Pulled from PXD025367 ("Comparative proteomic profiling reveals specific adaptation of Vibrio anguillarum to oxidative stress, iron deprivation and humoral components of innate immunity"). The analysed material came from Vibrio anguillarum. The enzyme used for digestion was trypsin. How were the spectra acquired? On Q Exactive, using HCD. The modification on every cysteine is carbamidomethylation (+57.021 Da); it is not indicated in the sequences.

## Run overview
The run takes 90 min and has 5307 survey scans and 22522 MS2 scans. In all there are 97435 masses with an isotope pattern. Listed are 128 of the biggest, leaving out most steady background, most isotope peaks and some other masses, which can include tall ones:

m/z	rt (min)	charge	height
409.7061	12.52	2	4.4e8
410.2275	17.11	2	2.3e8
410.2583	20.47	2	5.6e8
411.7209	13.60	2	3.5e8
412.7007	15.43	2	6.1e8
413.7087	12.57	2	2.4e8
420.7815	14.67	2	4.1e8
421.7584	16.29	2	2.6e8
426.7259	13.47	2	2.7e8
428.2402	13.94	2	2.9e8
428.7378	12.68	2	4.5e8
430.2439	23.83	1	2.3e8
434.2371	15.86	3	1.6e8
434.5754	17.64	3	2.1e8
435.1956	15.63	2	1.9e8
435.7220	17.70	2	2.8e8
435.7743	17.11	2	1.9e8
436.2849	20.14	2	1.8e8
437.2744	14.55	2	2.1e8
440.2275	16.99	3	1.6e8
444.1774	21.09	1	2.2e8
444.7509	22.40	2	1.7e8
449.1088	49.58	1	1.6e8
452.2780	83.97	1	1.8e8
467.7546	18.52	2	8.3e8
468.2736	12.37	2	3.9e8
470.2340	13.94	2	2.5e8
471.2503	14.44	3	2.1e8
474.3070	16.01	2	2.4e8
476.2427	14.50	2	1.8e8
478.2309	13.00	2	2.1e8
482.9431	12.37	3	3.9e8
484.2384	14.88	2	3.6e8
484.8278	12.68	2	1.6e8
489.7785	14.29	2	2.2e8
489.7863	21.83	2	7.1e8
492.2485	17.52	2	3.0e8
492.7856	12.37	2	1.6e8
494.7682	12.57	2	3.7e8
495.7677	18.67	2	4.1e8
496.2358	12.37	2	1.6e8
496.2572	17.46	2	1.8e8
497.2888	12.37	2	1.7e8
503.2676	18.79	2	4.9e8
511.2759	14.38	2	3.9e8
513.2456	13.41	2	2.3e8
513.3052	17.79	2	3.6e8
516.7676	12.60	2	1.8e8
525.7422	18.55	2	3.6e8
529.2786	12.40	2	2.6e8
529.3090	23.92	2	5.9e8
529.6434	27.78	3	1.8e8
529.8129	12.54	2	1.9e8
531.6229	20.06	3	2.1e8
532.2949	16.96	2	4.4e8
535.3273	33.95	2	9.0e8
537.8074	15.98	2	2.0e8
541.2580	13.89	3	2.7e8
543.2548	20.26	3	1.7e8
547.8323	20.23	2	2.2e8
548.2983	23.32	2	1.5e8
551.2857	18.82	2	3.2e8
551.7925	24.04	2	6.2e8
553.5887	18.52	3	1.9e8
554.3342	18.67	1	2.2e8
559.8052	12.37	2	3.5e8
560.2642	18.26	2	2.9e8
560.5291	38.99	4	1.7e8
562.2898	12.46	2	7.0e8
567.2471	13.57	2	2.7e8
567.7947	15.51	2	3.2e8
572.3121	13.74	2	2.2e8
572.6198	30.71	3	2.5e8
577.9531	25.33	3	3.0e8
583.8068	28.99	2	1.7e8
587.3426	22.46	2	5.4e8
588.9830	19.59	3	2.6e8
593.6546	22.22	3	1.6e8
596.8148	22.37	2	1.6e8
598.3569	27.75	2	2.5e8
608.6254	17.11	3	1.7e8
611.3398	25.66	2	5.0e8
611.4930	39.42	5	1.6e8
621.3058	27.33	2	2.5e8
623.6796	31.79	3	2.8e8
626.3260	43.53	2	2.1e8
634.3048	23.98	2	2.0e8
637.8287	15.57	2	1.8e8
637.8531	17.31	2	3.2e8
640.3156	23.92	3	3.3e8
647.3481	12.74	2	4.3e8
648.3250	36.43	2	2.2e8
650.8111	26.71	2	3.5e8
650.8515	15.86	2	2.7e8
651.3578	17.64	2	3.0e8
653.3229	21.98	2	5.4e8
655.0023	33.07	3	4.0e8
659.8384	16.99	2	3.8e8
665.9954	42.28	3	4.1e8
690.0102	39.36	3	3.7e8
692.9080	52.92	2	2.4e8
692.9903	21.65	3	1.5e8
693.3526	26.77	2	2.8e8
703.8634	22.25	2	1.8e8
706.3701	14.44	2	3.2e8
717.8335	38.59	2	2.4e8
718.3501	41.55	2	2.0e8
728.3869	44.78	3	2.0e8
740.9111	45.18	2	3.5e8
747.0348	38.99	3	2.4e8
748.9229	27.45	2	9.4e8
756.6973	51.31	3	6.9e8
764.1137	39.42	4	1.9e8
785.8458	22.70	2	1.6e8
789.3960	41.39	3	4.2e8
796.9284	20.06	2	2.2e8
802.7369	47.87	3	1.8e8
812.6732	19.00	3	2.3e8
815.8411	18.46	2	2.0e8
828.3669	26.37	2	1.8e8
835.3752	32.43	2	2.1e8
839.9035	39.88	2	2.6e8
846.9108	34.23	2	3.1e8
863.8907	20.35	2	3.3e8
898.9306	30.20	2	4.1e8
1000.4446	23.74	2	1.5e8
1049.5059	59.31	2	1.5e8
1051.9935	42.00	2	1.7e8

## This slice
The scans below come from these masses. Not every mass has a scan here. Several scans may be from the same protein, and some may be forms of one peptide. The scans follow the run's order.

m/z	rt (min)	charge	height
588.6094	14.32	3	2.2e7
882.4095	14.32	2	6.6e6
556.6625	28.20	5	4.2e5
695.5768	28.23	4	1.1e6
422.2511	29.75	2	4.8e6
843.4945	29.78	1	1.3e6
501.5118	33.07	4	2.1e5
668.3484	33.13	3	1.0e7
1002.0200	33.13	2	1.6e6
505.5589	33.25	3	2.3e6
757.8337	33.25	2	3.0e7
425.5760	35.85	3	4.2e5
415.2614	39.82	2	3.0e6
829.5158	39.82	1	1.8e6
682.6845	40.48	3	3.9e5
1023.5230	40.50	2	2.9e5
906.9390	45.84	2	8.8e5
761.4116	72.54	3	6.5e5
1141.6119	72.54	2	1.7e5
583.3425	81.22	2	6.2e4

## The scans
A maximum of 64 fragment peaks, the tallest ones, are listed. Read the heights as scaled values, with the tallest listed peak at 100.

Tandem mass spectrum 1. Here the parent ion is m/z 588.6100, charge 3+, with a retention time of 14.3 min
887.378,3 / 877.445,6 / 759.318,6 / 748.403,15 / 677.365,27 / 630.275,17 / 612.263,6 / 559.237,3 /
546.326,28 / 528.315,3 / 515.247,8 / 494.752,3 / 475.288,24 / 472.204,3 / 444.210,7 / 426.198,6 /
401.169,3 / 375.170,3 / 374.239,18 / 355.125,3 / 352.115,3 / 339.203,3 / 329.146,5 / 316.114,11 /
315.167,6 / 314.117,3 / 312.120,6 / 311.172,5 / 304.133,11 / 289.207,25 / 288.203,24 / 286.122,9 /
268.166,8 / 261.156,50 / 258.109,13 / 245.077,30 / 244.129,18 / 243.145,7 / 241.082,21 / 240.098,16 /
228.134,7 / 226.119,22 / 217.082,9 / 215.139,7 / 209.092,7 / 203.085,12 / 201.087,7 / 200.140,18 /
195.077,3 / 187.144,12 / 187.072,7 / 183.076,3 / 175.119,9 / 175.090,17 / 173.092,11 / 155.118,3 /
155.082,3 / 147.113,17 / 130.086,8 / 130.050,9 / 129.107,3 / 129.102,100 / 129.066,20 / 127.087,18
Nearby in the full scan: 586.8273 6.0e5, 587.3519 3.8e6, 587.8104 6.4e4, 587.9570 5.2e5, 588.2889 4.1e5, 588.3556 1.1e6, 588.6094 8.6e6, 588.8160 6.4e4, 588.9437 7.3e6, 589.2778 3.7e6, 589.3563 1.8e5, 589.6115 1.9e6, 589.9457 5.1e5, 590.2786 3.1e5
Peak labels: y1 at 147.113, y2 at 261.156, y3 at 374.239, y4 at 475.288, y5 at 546.326, y6 at 677.365, y7 at 748.403, y8 at 877.445, b2 at 200.140, b3 at 315.167, b4 at 444.210, b5 at 515.247, b6 at 630.275, b7 at 759.318, b8 at 887.378, y1-H2O at 129.102, y1-NH3 at 130.086, y2-H2O at 243.145, y2-NH3 at 244.129, y5-H2O at 528.315, b4-H2O at 426.198, b6-H2O at 612.263, MAT-H2O internal at 286.122, MAT internal at 304.133, DEA internal at 316.114, QEA internal at 329.146, AMAT internal at 375.170
Leading candidate: AKDEADEQEAMATLNK
P(correct): 99%
Protein: 30S ribosomal protein S1 (rpsA, A0A191W300)

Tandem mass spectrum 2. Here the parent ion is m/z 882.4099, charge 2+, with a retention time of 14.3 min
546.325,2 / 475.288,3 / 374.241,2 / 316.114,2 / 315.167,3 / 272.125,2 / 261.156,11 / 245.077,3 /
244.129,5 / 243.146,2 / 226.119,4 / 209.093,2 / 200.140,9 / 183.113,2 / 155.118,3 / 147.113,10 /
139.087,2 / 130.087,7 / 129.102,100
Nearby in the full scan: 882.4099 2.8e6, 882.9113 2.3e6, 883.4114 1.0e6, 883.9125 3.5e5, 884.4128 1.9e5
Same neutral mass as scan 1, in a different charge state and at about the same time. Recurring here: that scan's b2, b3, y1, y2, y3, y4 and y5.
Peak labels: y1 at 147.113, y2 at 261.156, y3 at 374.241, y4 at 475.288, y5 at 546.325, b2 at 200.140, b3 at 315.167, y1-H2O at 129.102, y1-NH3 at 130.087, y2-H2O at 243.146, y2-NH3 at 244.129, b2-NH3 at 183.113, DEA internal at 316.114
Leading candidate: AKDEADEQEAMATLNK
P(correct): 90%
Protein: 30S ribosomal protein S1 (rpsA, A0A191W300)

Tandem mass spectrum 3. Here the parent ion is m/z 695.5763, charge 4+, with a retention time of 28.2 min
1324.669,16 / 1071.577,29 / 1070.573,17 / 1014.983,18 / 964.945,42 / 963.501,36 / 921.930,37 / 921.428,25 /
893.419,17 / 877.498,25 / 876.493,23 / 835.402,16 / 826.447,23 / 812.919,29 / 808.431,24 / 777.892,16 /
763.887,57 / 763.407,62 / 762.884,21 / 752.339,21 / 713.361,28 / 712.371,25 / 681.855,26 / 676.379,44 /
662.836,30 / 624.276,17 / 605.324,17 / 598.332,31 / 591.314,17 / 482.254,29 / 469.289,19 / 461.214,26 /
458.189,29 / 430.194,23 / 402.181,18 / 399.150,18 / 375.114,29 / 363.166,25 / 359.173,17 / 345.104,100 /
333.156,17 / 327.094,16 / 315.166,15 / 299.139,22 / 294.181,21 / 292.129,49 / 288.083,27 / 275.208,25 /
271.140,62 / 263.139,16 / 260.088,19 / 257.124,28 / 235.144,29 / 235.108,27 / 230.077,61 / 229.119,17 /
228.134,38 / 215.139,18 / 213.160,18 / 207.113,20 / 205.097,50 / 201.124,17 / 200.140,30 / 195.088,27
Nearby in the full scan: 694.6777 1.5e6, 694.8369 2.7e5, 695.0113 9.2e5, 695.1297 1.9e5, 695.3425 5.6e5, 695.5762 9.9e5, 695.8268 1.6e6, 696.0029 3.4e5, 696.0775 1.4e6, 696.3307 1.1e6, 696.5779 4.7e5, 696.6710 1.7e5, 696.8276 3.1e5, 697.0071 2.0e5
Peak labels: y2 at 275.208, y4 at 469.289, y5 at 598.332, y6 at 713.361, y7 at 826.447, y8 at 963.501, y8^2 at 482.254, y10^2 at 605.324, y11 at 1324.669, y11^2 at 662.836, y12^2 at 712.371, y13^2 at 777.892, y14^2 at 835.402, y16^2 at 921.428, y17^2 at 964.945, b2 at 205.097, b5 at 461.214, b6 at 624.276, b7 at 752.339, y7-H2O at 808.431, GQA internal at 257.124, SGD internal at 260.088, GDD internal at 288.083, QVS internal at 315.166, FGQ internal at 333.156, QAY internal at 363.166, SGDD internal at 375.114, y16^2 iso1 at 921.930
Leading candidate: GFGQAYQVSGDDMVDFVHLDEGHKK
P(correct): 98%
Protein: Heme utilization protein HutZ (hutZ, A0AAW4AYR5)
Probably co-isolated: DGGDLVYYQGHISPGIYAR (3+, m/z 694.34): b3 at 230.077, b4 at 345.104, b5 at 458.189, y6 at 676.379, y7 at 763.407, y8 at 876.493, y10 at 1070.573

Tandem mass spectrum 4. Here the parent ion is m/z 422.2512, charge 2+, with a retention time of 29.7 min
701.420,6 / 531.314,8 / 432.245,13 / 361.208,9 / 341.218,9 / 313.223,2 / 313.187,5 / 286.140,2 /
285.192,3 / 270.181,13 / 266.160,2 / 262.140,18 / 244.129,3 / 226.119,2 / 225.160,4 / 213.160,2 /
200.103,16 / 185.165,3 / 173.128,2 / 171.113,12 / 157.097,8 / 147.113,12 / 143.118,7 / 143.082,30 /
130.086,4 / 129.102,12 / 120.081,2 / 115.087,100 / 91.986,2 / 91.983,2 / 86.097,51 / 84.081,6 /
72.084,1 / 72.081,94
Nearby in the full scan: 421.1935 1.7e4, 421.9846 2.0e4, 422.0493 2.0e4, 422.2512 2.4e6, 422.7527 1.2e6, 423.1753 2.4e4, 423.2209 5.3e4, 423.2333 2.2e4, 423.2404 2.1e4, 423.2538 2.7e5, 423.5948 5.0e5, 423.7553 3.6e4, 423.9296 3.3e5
Peak labels: y1 at 147.113, y2 at 262.140, y3 at 361.208, y4 at 432.245, y5 at 531.314, y5^2 at 266.160, y7 at 701.420, b1 at 143.082, b2 at 200.103, b3 at 313.187, y1-H2O at 129.102, y1-NH3 at 130.086, y2-H2O at 244.129, a1 at 115.087, a3 at 285.192, GL-CO internal at 143.118, GL internal at 171.113, LV-CO internal at 185.165, LV internal at 213.160, GLV internal at 270.181, AVD internal at 286.140, GLVA internal at 341.218, imm V at 72.081, imm K-NH3 at 84.081, imm L/I at 86.097
Leading candidate: [Carbamyl]-VGLVAVDK
P(correct): 90%

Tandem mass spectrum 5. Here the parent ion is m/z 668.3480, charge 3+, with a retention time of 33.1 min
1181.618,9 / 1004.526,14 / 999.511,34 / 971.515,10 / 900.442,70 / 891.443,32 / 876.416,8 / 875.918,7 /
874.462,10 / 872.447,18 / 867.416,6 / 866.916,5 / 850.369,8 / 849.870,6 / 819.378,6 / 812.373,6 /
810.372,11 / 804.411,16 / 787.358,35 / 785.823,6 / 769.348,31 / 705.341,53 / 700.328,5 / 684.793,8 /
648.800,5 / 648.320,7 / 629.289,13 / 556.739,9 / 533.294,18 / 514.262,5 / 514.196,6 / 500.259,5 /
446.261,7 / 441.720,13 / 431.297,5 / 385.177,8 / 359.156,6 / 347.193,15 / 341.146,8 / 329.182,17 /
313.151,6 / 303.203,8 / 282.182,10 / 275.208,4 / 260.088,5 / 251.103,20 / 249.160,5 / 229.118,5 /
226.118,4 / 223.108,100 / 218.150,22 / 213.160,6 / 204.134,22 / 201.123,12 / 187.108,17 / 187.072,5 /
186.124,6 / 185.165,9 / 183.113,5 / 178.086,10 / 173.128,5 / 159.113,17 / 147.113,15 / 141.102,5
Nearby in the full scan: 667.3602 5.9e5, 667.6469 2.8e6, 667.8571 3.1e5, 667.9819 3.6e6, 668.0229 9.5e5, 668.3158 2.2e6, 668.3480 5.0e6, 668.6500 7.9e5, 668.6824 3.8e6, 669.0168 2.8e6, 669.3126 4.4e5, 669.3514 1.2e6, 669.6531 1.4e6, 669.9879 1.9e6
Peak labels: y1 at 147.113, y2 at 218.150, y3 at 347.193, y4 at 446.261, y5 at 533.294, y6 at 648.320, y7 at 705.341, y8 at 804.411, y9 at 891.443, y10 at 1004.526, b4 at 514.262, b5 at 629.289, b6 at 700.328, b7 at 787.358, b8 at 900.442, b9 at 999.511, b9^2 at 500.259, y2-NH3 at 201.123, y3-H2O at 329.182, b7-H2O at 769.348, b7-H2O^2 at 385.177, b8-H2O^2 at 441.720, b11-H2O at 1181.618, a8 at 872.447, a9 at 971.515, SV-CO internal at 159.113, LV-CO internal at 185.165, DA internal at 187.072, SV internal at 187.108, LV internal at 213.160, VE internal at 229.118, GDS internal at 260.088, SVGD internal at 359.156
Leading candidate: DRIEDASLVLSVGDSVEAK
P(correct): 99%
Protein: 30S ribosomal protein S1 (rpsA, A0A191W300)

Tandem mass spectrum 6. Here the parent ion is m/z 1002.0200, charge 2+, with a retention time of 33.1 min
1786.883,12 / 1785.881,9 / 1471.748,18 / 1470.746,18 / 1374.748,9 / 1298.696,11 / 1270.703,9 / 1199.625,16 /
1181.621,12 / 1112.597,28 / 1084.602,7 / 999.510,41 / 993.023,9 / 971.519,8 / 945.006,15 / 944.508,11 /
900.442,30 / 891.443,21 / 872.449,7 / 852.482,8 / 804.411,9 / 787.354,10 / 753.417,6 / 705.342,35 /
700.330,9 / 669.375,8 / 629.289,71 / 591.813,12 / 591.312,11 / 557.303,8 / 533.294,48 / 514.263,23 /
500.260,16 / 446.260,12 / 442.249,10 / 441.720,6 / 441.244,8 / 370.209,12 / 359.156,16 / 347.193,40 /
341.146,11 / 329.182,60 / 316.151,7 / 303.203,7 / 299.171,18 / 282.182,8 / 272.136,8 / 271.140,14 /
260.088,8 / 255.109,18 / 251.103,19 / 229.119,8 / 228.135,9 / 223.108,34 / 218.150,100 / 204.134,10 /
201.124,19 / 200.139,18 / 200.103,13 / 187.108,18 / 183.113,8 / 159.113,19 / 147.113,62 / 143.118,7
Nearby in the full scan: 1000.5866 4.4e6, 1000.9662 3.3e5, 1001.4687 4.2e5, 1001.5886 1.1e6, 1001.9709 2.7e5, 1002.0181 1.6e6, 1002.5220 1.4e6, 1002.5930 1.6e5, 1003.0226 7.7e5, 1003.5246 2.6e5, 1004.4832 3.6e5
The same neutral mass as scan 5, in a different charge state and at about the same time. Shared peaks include scan 5's y1, y2, y3, y4, y5, y7, y8 and y9.
Peak labels: y1 at 147.113, y2 at 218.150, y3 at 347.193, y4 at 446.260, y5 at 533.294, y7 at 705.342, y8 at 804.411, y9 at 891.443, y14 at 1374.748, y18^2 at 944.508, b2 at 272.136, b4 at 514.263, b5 at 629.289, b6 at 700.330, b7 at 787.354, b8 at 900.442, b9 at 999.510, b9^2 at 500.260, b10 at 1112.597, b11 at 1199.625, b12 at 1298.696, b14 at 1470.746, b17 at 1785.881, y2-H2O at 200.139, y2-NH3 at 201.124, y3-H2O at 329.182, b2-NH3 at 255.109, b11-H2O at 1181.621, b11-H2O^2 at 591.312, a8 at 872.449, a9 at 971.519, a10 at 1084.602, a12 at 1270.703, parent-H2O^2 at 993.023, SV-CO internal at 159.113, SV internal at 187.108, VE internal at 229.119, GDS internal at 260.088, SVE internal at 316.151, SVGD internal at 359.156, b11-H2O^2 iso1 at 591.813, y18^2 iso1 at 945.006, b14 iso1 at 1471.748, b17 iso1 at 1786.883
Leading candidate: DRIEDASLVLSVGDSVEAK
P(correct): 99%
Protein: 30S ribosomal protein S1 (rpsA, A0A191W300)

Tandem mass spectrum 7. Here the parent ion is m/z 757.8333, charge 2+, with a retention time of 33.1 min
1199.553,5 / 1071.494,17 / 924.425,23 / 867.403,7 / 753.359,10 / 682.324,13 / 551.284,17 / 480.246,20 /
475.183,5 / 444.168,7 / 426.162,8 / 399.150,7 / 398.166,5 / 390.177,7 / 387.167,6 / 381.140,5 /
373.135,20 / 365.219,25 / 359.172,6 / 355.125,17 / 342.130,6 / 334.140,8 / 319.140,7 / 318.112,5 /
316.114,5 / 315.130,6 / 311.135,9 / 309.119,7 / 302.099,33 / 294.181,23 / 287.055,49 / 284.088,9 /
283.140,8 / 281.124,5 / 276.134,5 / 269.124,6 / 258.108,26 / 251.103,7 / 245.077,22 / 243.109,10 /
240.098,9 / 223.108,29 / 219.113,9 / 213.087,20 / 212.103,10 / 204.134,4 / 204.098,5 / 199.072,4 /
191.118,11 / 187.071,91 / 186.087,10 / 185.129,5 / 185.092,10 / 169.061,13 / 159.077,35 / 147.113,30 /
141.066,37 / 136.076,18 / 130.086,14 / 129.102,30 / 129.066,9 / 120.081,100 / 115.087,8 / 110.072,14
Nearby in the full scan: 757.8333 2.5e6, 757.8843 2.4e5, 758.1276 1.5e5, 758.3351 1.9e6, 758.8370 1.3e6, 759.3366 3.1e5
Peak labels: y1 at 147.113, y2 at 294.181, y3 at 365.219, y4 at 480.246, y5 at 551.284, y6 at 682.324, y7 at 753.359, y8 at 867.403, y9 at 924.425, y10 at 1071.494, y12 at 1199.553, b2 at 187.071, b3 at 316.114, b4 at 373.135, b5 at 444.168, y1-H2O at 129.102, y1-NH3 at 130.086, b2-H2O at 169.061, b4-H2O at 355.125, b5-H2O at 426.162, a2 at 159.077, GA internal at 129.066, NA internal at 186.087, AF-CO internal at 191.118, AF internal at 219.113, EGA-H2O internal at 240.098, GNA internal at 243.109, DE internal at 245.077, EGA internal at 258.108, GAF internal at 276.134, DEG-H2O internal at 284.088, DEG internal at 302.099, MAD internal at 318.112, FGN internal at 319.140, DAF internal at 334.140, AFGN internal at 390.177, imm F at 120.081
Leading candidate: ADEGAFGNAMADAFK
P(correct): 99%
Protein: 30S ribosomal protein S1 (rpsA, A0A191W300)

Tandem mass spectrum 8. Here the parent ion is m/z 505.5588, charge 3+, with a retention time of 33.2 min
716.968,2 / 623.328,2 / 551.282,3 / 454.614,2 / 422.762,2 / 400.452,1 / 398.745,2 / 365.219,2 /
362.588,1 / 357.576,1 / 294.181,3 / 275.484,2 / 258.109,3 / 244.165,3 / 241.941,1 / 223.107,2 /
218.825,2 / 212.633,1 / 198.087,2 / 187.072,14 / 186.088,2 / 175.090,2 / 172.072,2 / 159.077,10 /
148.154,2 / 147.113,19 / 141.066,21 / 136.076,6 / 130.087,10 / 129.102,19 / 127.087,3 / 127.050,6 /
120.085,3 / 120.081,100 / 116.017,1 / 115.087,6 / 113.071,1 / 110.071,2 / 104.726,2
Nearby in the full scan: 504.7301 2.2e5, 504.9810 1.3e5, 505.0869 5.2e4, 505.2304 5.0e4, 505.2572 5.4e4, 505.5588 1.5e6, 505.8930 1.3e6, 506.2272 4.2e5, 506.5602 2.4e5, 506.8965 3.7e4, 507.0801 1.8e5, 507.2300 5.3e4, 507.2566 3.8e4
Same neutral mass as scan 7, at another charge and at about the same time. Shared peaks include scan 7's b2, y1, y2, y3 and y5.
Peak labels: y1 at 147.113, y2 at 294.181, y3 at 365.219, y5 at 551.282, b2 at 187.072, y1-H2O at 129.102, y1-NH3 at 130.087, a2 at 159.077, GN internal at 172.072, NA internal at 186.088, EGA internal at 258.109, imm F at 120.081
Leading candidate: ADEGAFGNAMADAFK
P(correct): 90%
Protein: 30S ribosomal protein S1 (rpsA, A0A191W300)

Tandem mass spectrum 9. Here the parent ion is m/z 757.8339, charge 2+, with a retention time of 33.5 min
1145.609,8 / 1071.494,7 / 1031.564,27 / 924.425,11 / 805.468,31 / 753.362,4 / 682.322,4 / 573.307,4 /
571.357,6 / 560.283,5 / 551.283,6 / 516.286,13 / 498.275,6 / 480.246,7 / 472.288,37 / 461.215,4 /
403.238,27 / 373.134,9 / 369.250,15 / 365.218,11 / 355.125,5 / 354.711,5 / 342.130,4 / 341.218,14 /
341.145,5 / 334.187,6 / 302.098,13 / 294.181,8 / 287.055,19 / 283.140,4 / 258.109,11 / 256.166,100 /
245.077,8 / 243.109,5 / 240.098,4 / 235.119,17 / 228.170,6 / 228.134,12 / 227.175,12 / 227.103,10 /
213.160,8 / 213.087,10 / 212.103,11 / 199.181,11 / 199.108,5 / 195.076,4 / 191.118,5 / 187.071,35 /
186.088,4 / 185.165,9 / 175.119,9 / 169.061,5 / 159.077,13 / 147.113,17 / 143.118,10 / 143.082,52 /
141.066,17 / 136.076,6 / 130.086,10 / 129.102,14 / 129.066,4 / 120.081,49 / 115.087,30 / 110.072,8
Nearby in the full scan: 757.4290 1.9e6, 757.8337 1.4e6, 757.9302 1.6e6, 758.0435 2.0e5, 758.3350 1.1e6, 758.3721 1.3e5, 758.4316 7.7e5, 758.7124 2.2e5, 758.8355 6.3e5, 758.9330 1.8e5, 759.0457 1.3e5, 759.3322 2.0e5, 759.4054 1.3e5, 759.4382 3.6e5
Same precursor as scan 7 and at about the same time. The peaks in common include scan 7's y2, y3, y4, y5, y6, y7, y9 and y10.
Peak labels: y1 at 147.113, y2 at 294.181, y3 at 365.218, y4 at 480.246, y5 at 551.283, y6 at 682.322, y7 at 753.362, y9 at 924.425, y10 at 1071.494, b2 at 187.071, b4 at 373.134, y1-H2O at 129.102, y1-NH3 at 130.086, b2-H2O at 169.061, b4-H2O at 355.125, a2 at 159.077, EGA-H2O internal at 240.098, GNA internal at 243.109, EGA internal at 258.109, DEG internal at 302.098, imm F at 120.081
Leading candidate: ADEGAFGNAMADAFK
P(correct): 99%
Protein: 30S ribosomal protein S1 (rpsA, A0A191W300)

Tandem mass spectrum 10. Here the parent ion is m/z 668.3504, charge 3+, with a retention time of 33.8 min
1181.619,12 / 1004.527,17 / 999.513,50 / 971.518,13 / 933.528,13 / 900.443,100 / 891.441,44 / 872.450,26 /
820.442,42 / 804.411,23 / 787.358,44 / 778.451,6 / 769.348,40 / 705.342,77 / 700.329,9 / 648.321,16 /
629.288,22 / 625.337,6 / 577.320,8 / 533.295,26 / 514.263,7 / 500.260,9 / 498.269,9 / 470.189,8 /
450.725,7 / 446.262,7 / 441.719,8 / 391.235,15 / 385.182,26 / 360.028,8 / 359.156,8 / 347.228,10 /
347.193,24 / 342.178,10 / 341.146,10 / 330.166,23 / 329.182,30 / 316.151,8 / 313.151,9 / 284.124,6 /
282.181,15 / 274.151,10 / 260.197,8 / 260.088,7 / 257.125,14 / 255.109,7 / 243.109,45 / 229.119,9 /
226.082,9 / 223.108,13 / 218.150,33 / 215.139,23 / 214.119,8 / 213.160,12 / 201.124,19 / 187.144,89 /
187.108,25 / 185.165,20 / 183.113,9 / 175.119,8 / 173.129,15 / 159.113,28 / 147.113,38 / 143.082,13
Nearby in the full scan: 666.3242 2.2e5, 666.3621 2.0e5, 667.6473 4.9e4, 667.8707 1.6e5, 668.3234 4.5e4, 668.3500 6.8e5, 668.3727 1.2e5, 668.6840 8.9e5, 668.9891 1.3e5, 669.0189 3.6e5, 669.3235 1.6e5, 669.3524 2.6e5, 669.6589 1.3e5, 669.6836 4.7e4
Same neutral mass as scan 6, at another charge. The peaks in common include that scan's y1, y2, y3, y4, y5, y7, y8 and y9.
Peak labels: y1 at 147.113, y2 at 218.150, y3 at 347.193, y4 at 446.262, y5 at 533.295, y6 at 648.321, y7 at 705.342, y8 at 804.411, y9 at 891.441, y10 at 1004.527, b4 at 514.263, b5 at 629.288, b6 at 700.329, b7 at 787.358, b8 at 900.443, b8^2 at 450.725, b9 at 999.513, b9^2 at 500.260, y2-NH3 at 201.124, y3-H2O at 329.182, y3-NH3 at 330.166, y6-NH3^2 at 316.151, b2-NH3 at 255.109, b7-H2O at 769.348, b7-H2O^2 at 385.182, b8-H2O^2 at 441.719, b11-H2O at 1181.619, a8 at 872.450, a9 at 971.518, SV-CO internal at 159.113, LV-CO internal at 185.165, SV internal at 187.108, LV internal at 213.160, VE internal at 229.119, GDS internal at 260.088, SVGD internal at 359.156
Leading candidate: DRIEDASLVLSVGDSVEAK
P(correct): 99%
Protein: 30S ribosomal protein S1 (rpsA, A0A191W300)

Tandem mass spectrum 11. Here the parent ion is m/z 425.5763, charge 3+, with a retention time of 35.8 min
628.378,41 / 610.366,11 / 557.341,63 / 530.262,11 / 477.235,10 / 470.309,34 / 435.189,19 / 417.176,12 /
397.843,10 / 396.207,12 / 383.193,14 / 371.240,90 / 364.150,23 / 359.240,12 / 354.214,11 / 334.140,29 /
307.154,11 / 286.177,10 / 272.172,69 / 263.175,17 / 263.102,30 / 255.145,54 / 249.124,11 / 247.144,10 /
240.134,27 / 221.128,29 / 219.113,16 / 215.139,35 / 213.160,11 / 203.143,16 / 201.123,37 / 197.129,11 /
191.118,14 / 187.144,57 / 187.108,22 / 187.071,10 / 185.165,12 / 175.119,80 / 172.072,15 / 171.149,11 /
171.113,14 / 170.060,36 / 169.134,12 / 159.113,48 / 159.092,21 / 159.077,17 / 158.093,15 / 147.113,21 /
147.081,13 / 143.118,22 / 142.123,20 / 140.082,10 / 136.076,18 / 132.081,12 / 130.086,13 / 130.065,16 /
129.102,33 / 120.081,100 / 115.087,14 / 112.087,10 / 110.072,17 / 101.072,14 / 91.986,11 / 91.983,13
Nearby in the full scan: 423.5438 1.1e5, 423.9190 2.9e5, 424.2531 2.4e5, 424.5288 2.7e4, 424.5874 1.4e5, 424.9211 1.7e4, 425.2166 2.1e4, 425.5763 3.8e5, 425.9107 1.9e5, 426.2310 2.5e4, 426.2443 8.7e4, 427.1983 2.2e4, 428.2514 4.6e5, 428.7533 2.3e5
Peak labels: y1 at 175.119, y2 at 272.172, y3 at 371.240, y4 at 470.309, y5 at 557.341, y6 at 628.378, b2 at 215.139, b4 at 477.235, y1-NH3 at 158.093, y2-NH3 at 255.145, y3-NH3 at 354.214, y6-H2O at 610.366, b2-H2O at 197.129, b5-H2O at 530.262, a2 at 187.144, AV-CO internal at 143.118, AS internal at 159.077, SV-CO internal at 159.113, AV internal at 171.113, DA internal at 187.071, SV internal at 187.108, TF-CO internal at 221.128, TF internal at 249.124, FD internal at 263.102, SVV internal at 286.177, FDA internal at 334.140, TFD internal at 364.150, TFDA internal at 435.189, imm R-NH3 at 112.087, imm F at 120.081
Leading candidate: LTFDAVASVVPR
P(correct): 99%
Protein: Heme utilization protein HutZ (hutZ, A0AAW4AYR5)

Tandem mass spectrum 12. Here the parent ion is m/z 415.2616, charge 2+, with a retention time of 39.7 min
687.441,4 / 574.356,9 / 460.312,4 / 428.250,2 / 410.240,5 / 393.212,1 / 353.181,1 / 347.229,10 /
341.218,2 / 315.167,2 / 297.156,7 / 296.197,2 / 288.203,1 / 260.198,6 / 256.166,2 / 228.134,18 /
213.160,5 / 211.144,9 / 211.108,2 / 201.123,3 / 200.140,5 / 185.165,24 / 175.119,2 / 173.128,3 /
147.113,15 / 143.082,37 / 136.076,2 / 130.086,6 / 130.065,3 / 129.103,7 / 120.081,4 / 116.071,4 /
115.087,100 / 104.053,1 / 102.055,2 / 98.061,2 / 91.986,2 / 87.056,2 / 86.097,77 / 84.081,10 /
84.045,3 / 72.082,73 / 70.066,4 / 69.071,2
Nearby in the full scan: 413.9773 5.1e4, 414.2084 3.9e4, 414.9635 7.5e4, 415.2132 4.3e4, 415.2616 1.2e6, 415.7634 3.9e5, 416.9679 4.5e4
Peak labels: y1 at 147.113, y2 at 260.198, y3 at 347.229, y4 at 460.312, y5 at 574.356, y6 at 687.441, b1 at 143.082, b2 at 256.166, y1-H2O at 129.103, y1-NH3 at 130.086, b3-NH3 at 353.181, a1 at 115.087, LS-CO internal at 173.128, IN-CO internal at 200.140, LS internal at 201.123, IN internal at 228.134, NLS-H2O internal at 297.156, NLS internal at 315.167, INL internal at 341.218, INLS internal at 428.250, imm V at 72.082, imm K-NH3 at 84.081, imm L/I at 86.097, imm N at 87.056
Leading candidate: [Carbamyl]-VINLSIK
P(correct): 90%
Protein: 30S ribosomal protein S1 (rpsA, A0A191W300)

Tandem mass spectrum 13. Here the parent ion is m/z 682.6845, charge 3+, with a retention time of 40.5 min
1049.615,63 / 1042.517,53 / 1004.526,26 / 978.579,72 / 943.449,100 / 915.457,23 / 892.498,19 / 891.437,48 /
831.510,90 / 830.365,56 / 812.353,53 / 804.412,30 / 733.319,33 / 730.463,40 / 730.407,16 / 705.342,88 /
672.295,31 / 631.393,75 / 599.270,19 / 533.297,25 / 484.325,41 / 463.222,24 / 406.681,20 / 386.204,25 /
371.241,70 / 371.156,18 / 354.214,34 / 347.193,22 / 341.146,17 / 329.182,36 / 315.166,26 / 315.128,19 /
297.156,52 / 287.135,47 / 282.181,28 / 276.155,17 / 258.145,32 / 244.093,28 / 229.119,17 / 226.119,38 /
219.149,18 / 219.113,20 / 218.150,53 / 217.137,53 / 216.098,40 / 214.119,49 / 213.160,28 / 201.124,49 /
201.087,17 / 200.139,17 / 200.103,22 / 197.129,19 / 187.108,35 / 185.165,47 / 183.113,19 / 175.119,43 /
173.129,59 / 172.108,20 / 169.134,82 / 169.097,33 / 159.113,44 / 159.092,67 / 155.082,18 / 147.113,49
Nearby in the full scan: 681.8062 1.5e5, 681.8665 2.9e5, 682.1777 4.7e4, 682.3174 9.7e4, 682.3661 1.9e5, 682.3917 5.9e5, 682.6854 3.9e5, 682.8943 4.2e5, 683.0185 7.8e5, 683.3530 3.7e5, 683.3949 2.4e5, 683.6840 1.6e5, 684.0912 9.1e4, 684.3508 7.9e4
Compared with scan 10, the neutral mass is about 43.00 Da heavier. The peaks in common include that scan's y1, y2, y3, y5, y7, y8, y9 and y10. Moved by the same mass: scan 10's b5 to 672.295, b7 to 830.365, b8 to 943.449, b9 to 1042.517.
Peak labels: y1 at 147.113, y2 at 218.150, y3 at 347.193, y5 at 533.297, y7 at 705.342, y8 at 804.412, y9 at 891.437, y10 at 1004.526, b5 at 672.295, b7 at 830.365, b8 at 943.449, b9 at 1042.517, y2-H2O at 200.139, y2-NH3 at 201.124, y3-H2O at 329.182, y5-H2O^2 at 258.145, b7-H2O at 812.353, b7-H2O^2 at 406.681, b8-H2O^2 at 463.222, a8 at 915.457
Leading candidate: [Carbamyl]-DRIEDASLVLSVGDSVEAK
P(correct): 70%
Protein: 30S ribosomal protein S1 (rpsA, A0A191W300), if the peptide is right

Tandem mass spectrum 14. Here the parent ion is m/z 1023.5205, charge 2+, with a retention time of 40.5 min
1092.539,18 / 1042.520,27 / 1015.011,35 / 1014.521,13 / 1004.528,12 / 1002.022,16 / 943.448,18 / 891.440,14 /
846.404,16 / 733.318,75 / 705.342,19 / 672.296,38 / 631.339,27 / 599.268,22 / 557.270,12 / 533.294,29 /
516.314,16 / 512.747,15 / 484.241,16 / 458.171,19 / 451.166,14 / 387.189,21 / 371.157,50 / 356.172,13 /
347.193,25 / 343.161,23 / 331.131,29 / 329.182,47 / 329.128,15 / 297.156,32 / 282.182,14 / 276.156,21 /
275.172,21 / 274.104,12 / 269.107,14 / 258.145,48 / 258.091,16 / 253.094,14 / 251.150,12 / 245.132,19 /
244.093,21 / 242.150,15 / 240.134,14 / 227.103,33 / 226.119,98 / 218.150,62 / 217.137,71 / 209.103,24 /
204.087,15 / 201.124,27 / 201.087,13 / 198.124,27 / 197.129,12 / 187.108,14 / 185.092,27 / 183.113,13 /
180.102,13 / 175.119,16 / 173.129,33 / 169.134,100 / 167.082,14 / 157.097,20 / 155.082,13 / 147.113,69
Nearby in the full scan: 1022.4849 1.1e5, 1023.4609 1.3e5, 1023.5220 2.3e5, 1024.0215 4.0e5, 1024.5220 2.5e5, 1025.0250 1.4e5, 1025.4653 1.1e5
Compared with scan 10, this peptide measures about 43.00 Da heavier. The peaks in common include scan 10's y1, y2, y3, y5, y7, y9 and y10. Moved by the same mass: that scan's b4 to 557.270, b5 to 672.296, b8 to 943.448, b9 to 1042.520.
Peak labels: y1 at 147.113, y2 at 218.150, y3 at 347.193, y5 at 533.294, y7 at 705.342, y9 at 891.440, y10 at 1004.528, b4 at 557.270, b5 at 672.296, b8 at 943.448, b9 at 1042.520, y2-NH3 at 201.124, y3-H2O at 329.182, parent-H2O^2 at 1014.521, parent-NH3^2 at 1015.011, DAS internal at 274.104, DASL internal at 387.189
Leading candidate: [Carbamyl]-DRIEDASLVLSVGDSVEAK
P(correct): 75%
Protein: 30S ribosomal protein S1 (rpsA, A0A191W300), if the peptide is right

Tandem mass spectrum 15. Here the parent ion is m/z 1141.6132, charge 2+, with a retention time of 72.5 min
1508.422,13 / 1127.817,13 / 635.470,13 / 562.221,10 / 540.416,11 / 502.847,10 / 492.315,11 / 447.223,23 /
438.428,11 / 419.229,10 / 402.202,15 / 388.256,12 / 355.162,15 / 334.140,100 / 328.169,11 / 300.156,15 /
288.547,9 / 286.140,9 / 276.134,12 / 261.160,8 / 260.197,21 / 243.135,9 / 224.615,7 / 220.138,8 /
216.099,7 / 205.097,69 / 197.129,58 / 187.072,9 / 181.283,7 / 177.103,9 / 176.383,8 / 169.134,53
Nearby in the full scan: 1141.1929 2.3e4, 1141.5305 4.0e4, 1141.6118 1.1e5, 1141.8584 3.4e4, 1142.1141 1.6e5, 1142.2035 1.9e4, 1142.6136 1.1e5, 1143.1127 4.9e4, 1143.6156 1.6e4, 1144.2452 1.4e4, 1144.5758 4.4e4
Peak labels: y2 at 260.197, y3 at 388.256, b2 at 205.097, b3 at 334.140, b4 at 447.223, a2 at 177.103, a4 at 419.229, IDG internal at 286.140, GEI internal at 300.156
Leading candidate: FGEIIDGLSQLQDFALFQLK
P(correct): 85%
Protein: Heme utilization protein HutZ (hutZ, A0AAW4AYR5)

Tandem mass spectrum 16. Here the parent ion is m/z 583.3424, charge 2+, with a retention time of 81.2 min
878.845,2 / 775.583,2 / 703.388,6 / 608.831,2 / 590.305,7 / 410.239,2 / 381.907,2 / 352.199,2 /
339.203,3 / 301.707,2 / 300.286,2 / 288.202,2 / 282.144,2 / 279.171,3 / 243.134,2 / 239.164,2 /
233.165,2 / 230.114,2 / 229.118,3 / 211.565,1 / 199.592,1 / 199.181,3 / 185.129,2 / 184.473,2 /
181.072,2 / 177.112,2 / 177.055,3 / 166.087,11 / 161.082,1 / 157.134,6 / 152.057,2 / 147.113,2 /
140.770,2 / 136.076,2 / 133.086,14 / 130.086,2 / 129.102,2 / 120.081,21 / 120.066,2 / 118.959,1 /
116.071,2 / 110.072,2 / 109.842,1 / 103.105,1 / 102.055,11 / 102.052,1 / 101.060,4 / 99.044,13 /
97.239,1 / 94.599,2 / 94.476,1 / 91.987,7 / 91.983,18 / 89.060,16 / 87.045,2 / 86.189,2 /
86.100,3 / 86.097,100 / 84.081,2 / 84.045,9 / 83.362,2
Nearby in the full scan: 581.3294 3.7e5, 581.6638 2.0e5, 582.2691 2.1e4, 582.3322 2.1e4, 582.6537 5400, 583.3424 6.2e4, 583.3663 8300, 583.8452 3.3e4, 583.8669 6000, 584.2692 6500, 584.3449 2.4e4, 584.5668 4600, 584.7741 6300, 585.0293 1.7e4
Peak labels: y1 at 166.087, y2 at 279.171, b1 at 181.072, b5 at 590.305, b6 at 703.388, b6^2 at 352.199, AL-CO internal at 157.134, AL internal at 185.129, PLQ internal at 339.203, PLQA internal at 410.239, imm Q-NH3 at 84.045, imm L/I at 86.097, imm H at 110.072, imm F at 120.081
Leading candidate: [Carbamyl]-HPLQALLALF
P(correct): 45%
Protein: D-2-hydroxyglutarate dehydrogenase (EAY07_13185, A0AAW4AEC2), if the peptide is right

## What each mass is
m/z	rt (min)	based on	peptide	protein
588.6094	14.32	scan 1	AKDEADEQEAMATLNK	rpsA
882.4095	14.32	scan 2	AKDEADEQEAMATLNK	rpsA
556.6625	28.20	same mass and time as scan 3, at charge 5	GFGQAYQVSGDDMVDFVHLDEGHKK	hutZ
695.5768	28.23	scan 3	GFGQAYQVSGDDMVDFVHLDEGHKK	hutZ
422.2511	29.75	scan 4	[Carbamyl]-VGLVAVDK	-
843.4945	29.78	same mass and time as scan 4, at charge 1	[Carbamyl]-VGLVAVDK	-
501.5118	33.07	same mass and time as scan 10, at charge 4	DRIEDASLVLSVGDSVEAK	rpsA
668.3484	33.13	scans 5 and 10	DRIEDASLVLSVGDSVEAK	rpsA
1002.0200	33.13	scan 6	DRIEDASLVLSVGDSVEAK	rpsA
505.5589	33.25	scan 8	ADEGAFGNAMADAFK	rpsA
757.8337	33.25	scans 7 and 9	ADEGAFGNAMADAFK	rpsA
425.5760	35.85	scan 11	LTFDAVASVVPR	hutZ
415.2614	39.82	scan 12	[Carbamyl]-VINLSIK	rpsA
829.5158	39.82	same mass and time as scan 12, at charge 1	[Carbamyl]-VINLSIK	rpsA
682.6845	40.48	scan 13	[Carbamyl]-DRIEDASLVLSVGDSVEAK (uncertain)	rpsA, if the peptide is right
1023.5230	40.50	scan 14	[Carbamyl]-DRIEDASLVLSVGDSVEAK (uncertain)	rpsA, if the peptide is right
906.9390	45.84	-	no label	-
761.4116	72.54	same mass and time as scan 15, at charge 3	FGEIIDGLSQLQDFALFQLK	hutZ
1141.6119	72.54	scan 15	FGEIIDGLSQLQDFALFQLK	hutZ
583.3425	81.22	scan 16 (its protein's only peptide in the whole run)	[Carbamyl]-HPLQALLALF (only a guess)	D-2-hydroxyglutarate dehydrogenase (A0AAW4AEC2), if the peptide is right (rests on one peptide)

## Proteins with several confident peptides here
- Scans 1, 2, 5, 6, 7, 8, 9, 10 and 12: 4 peptides of 30S ribosomal protein S1 (rpsA, A0A191W300). These scans cover residues 486-504 and 514-551 of its 556 residues. Scans 13 and 14 may belong here too.
- Scans 3, 11 and 15: 3 peptides of Heme utilization protein HutZ (hutZ, A0AAW4AYR5). These scans cover residues 93-104, 120-139 and 148-172 of its 176 residues.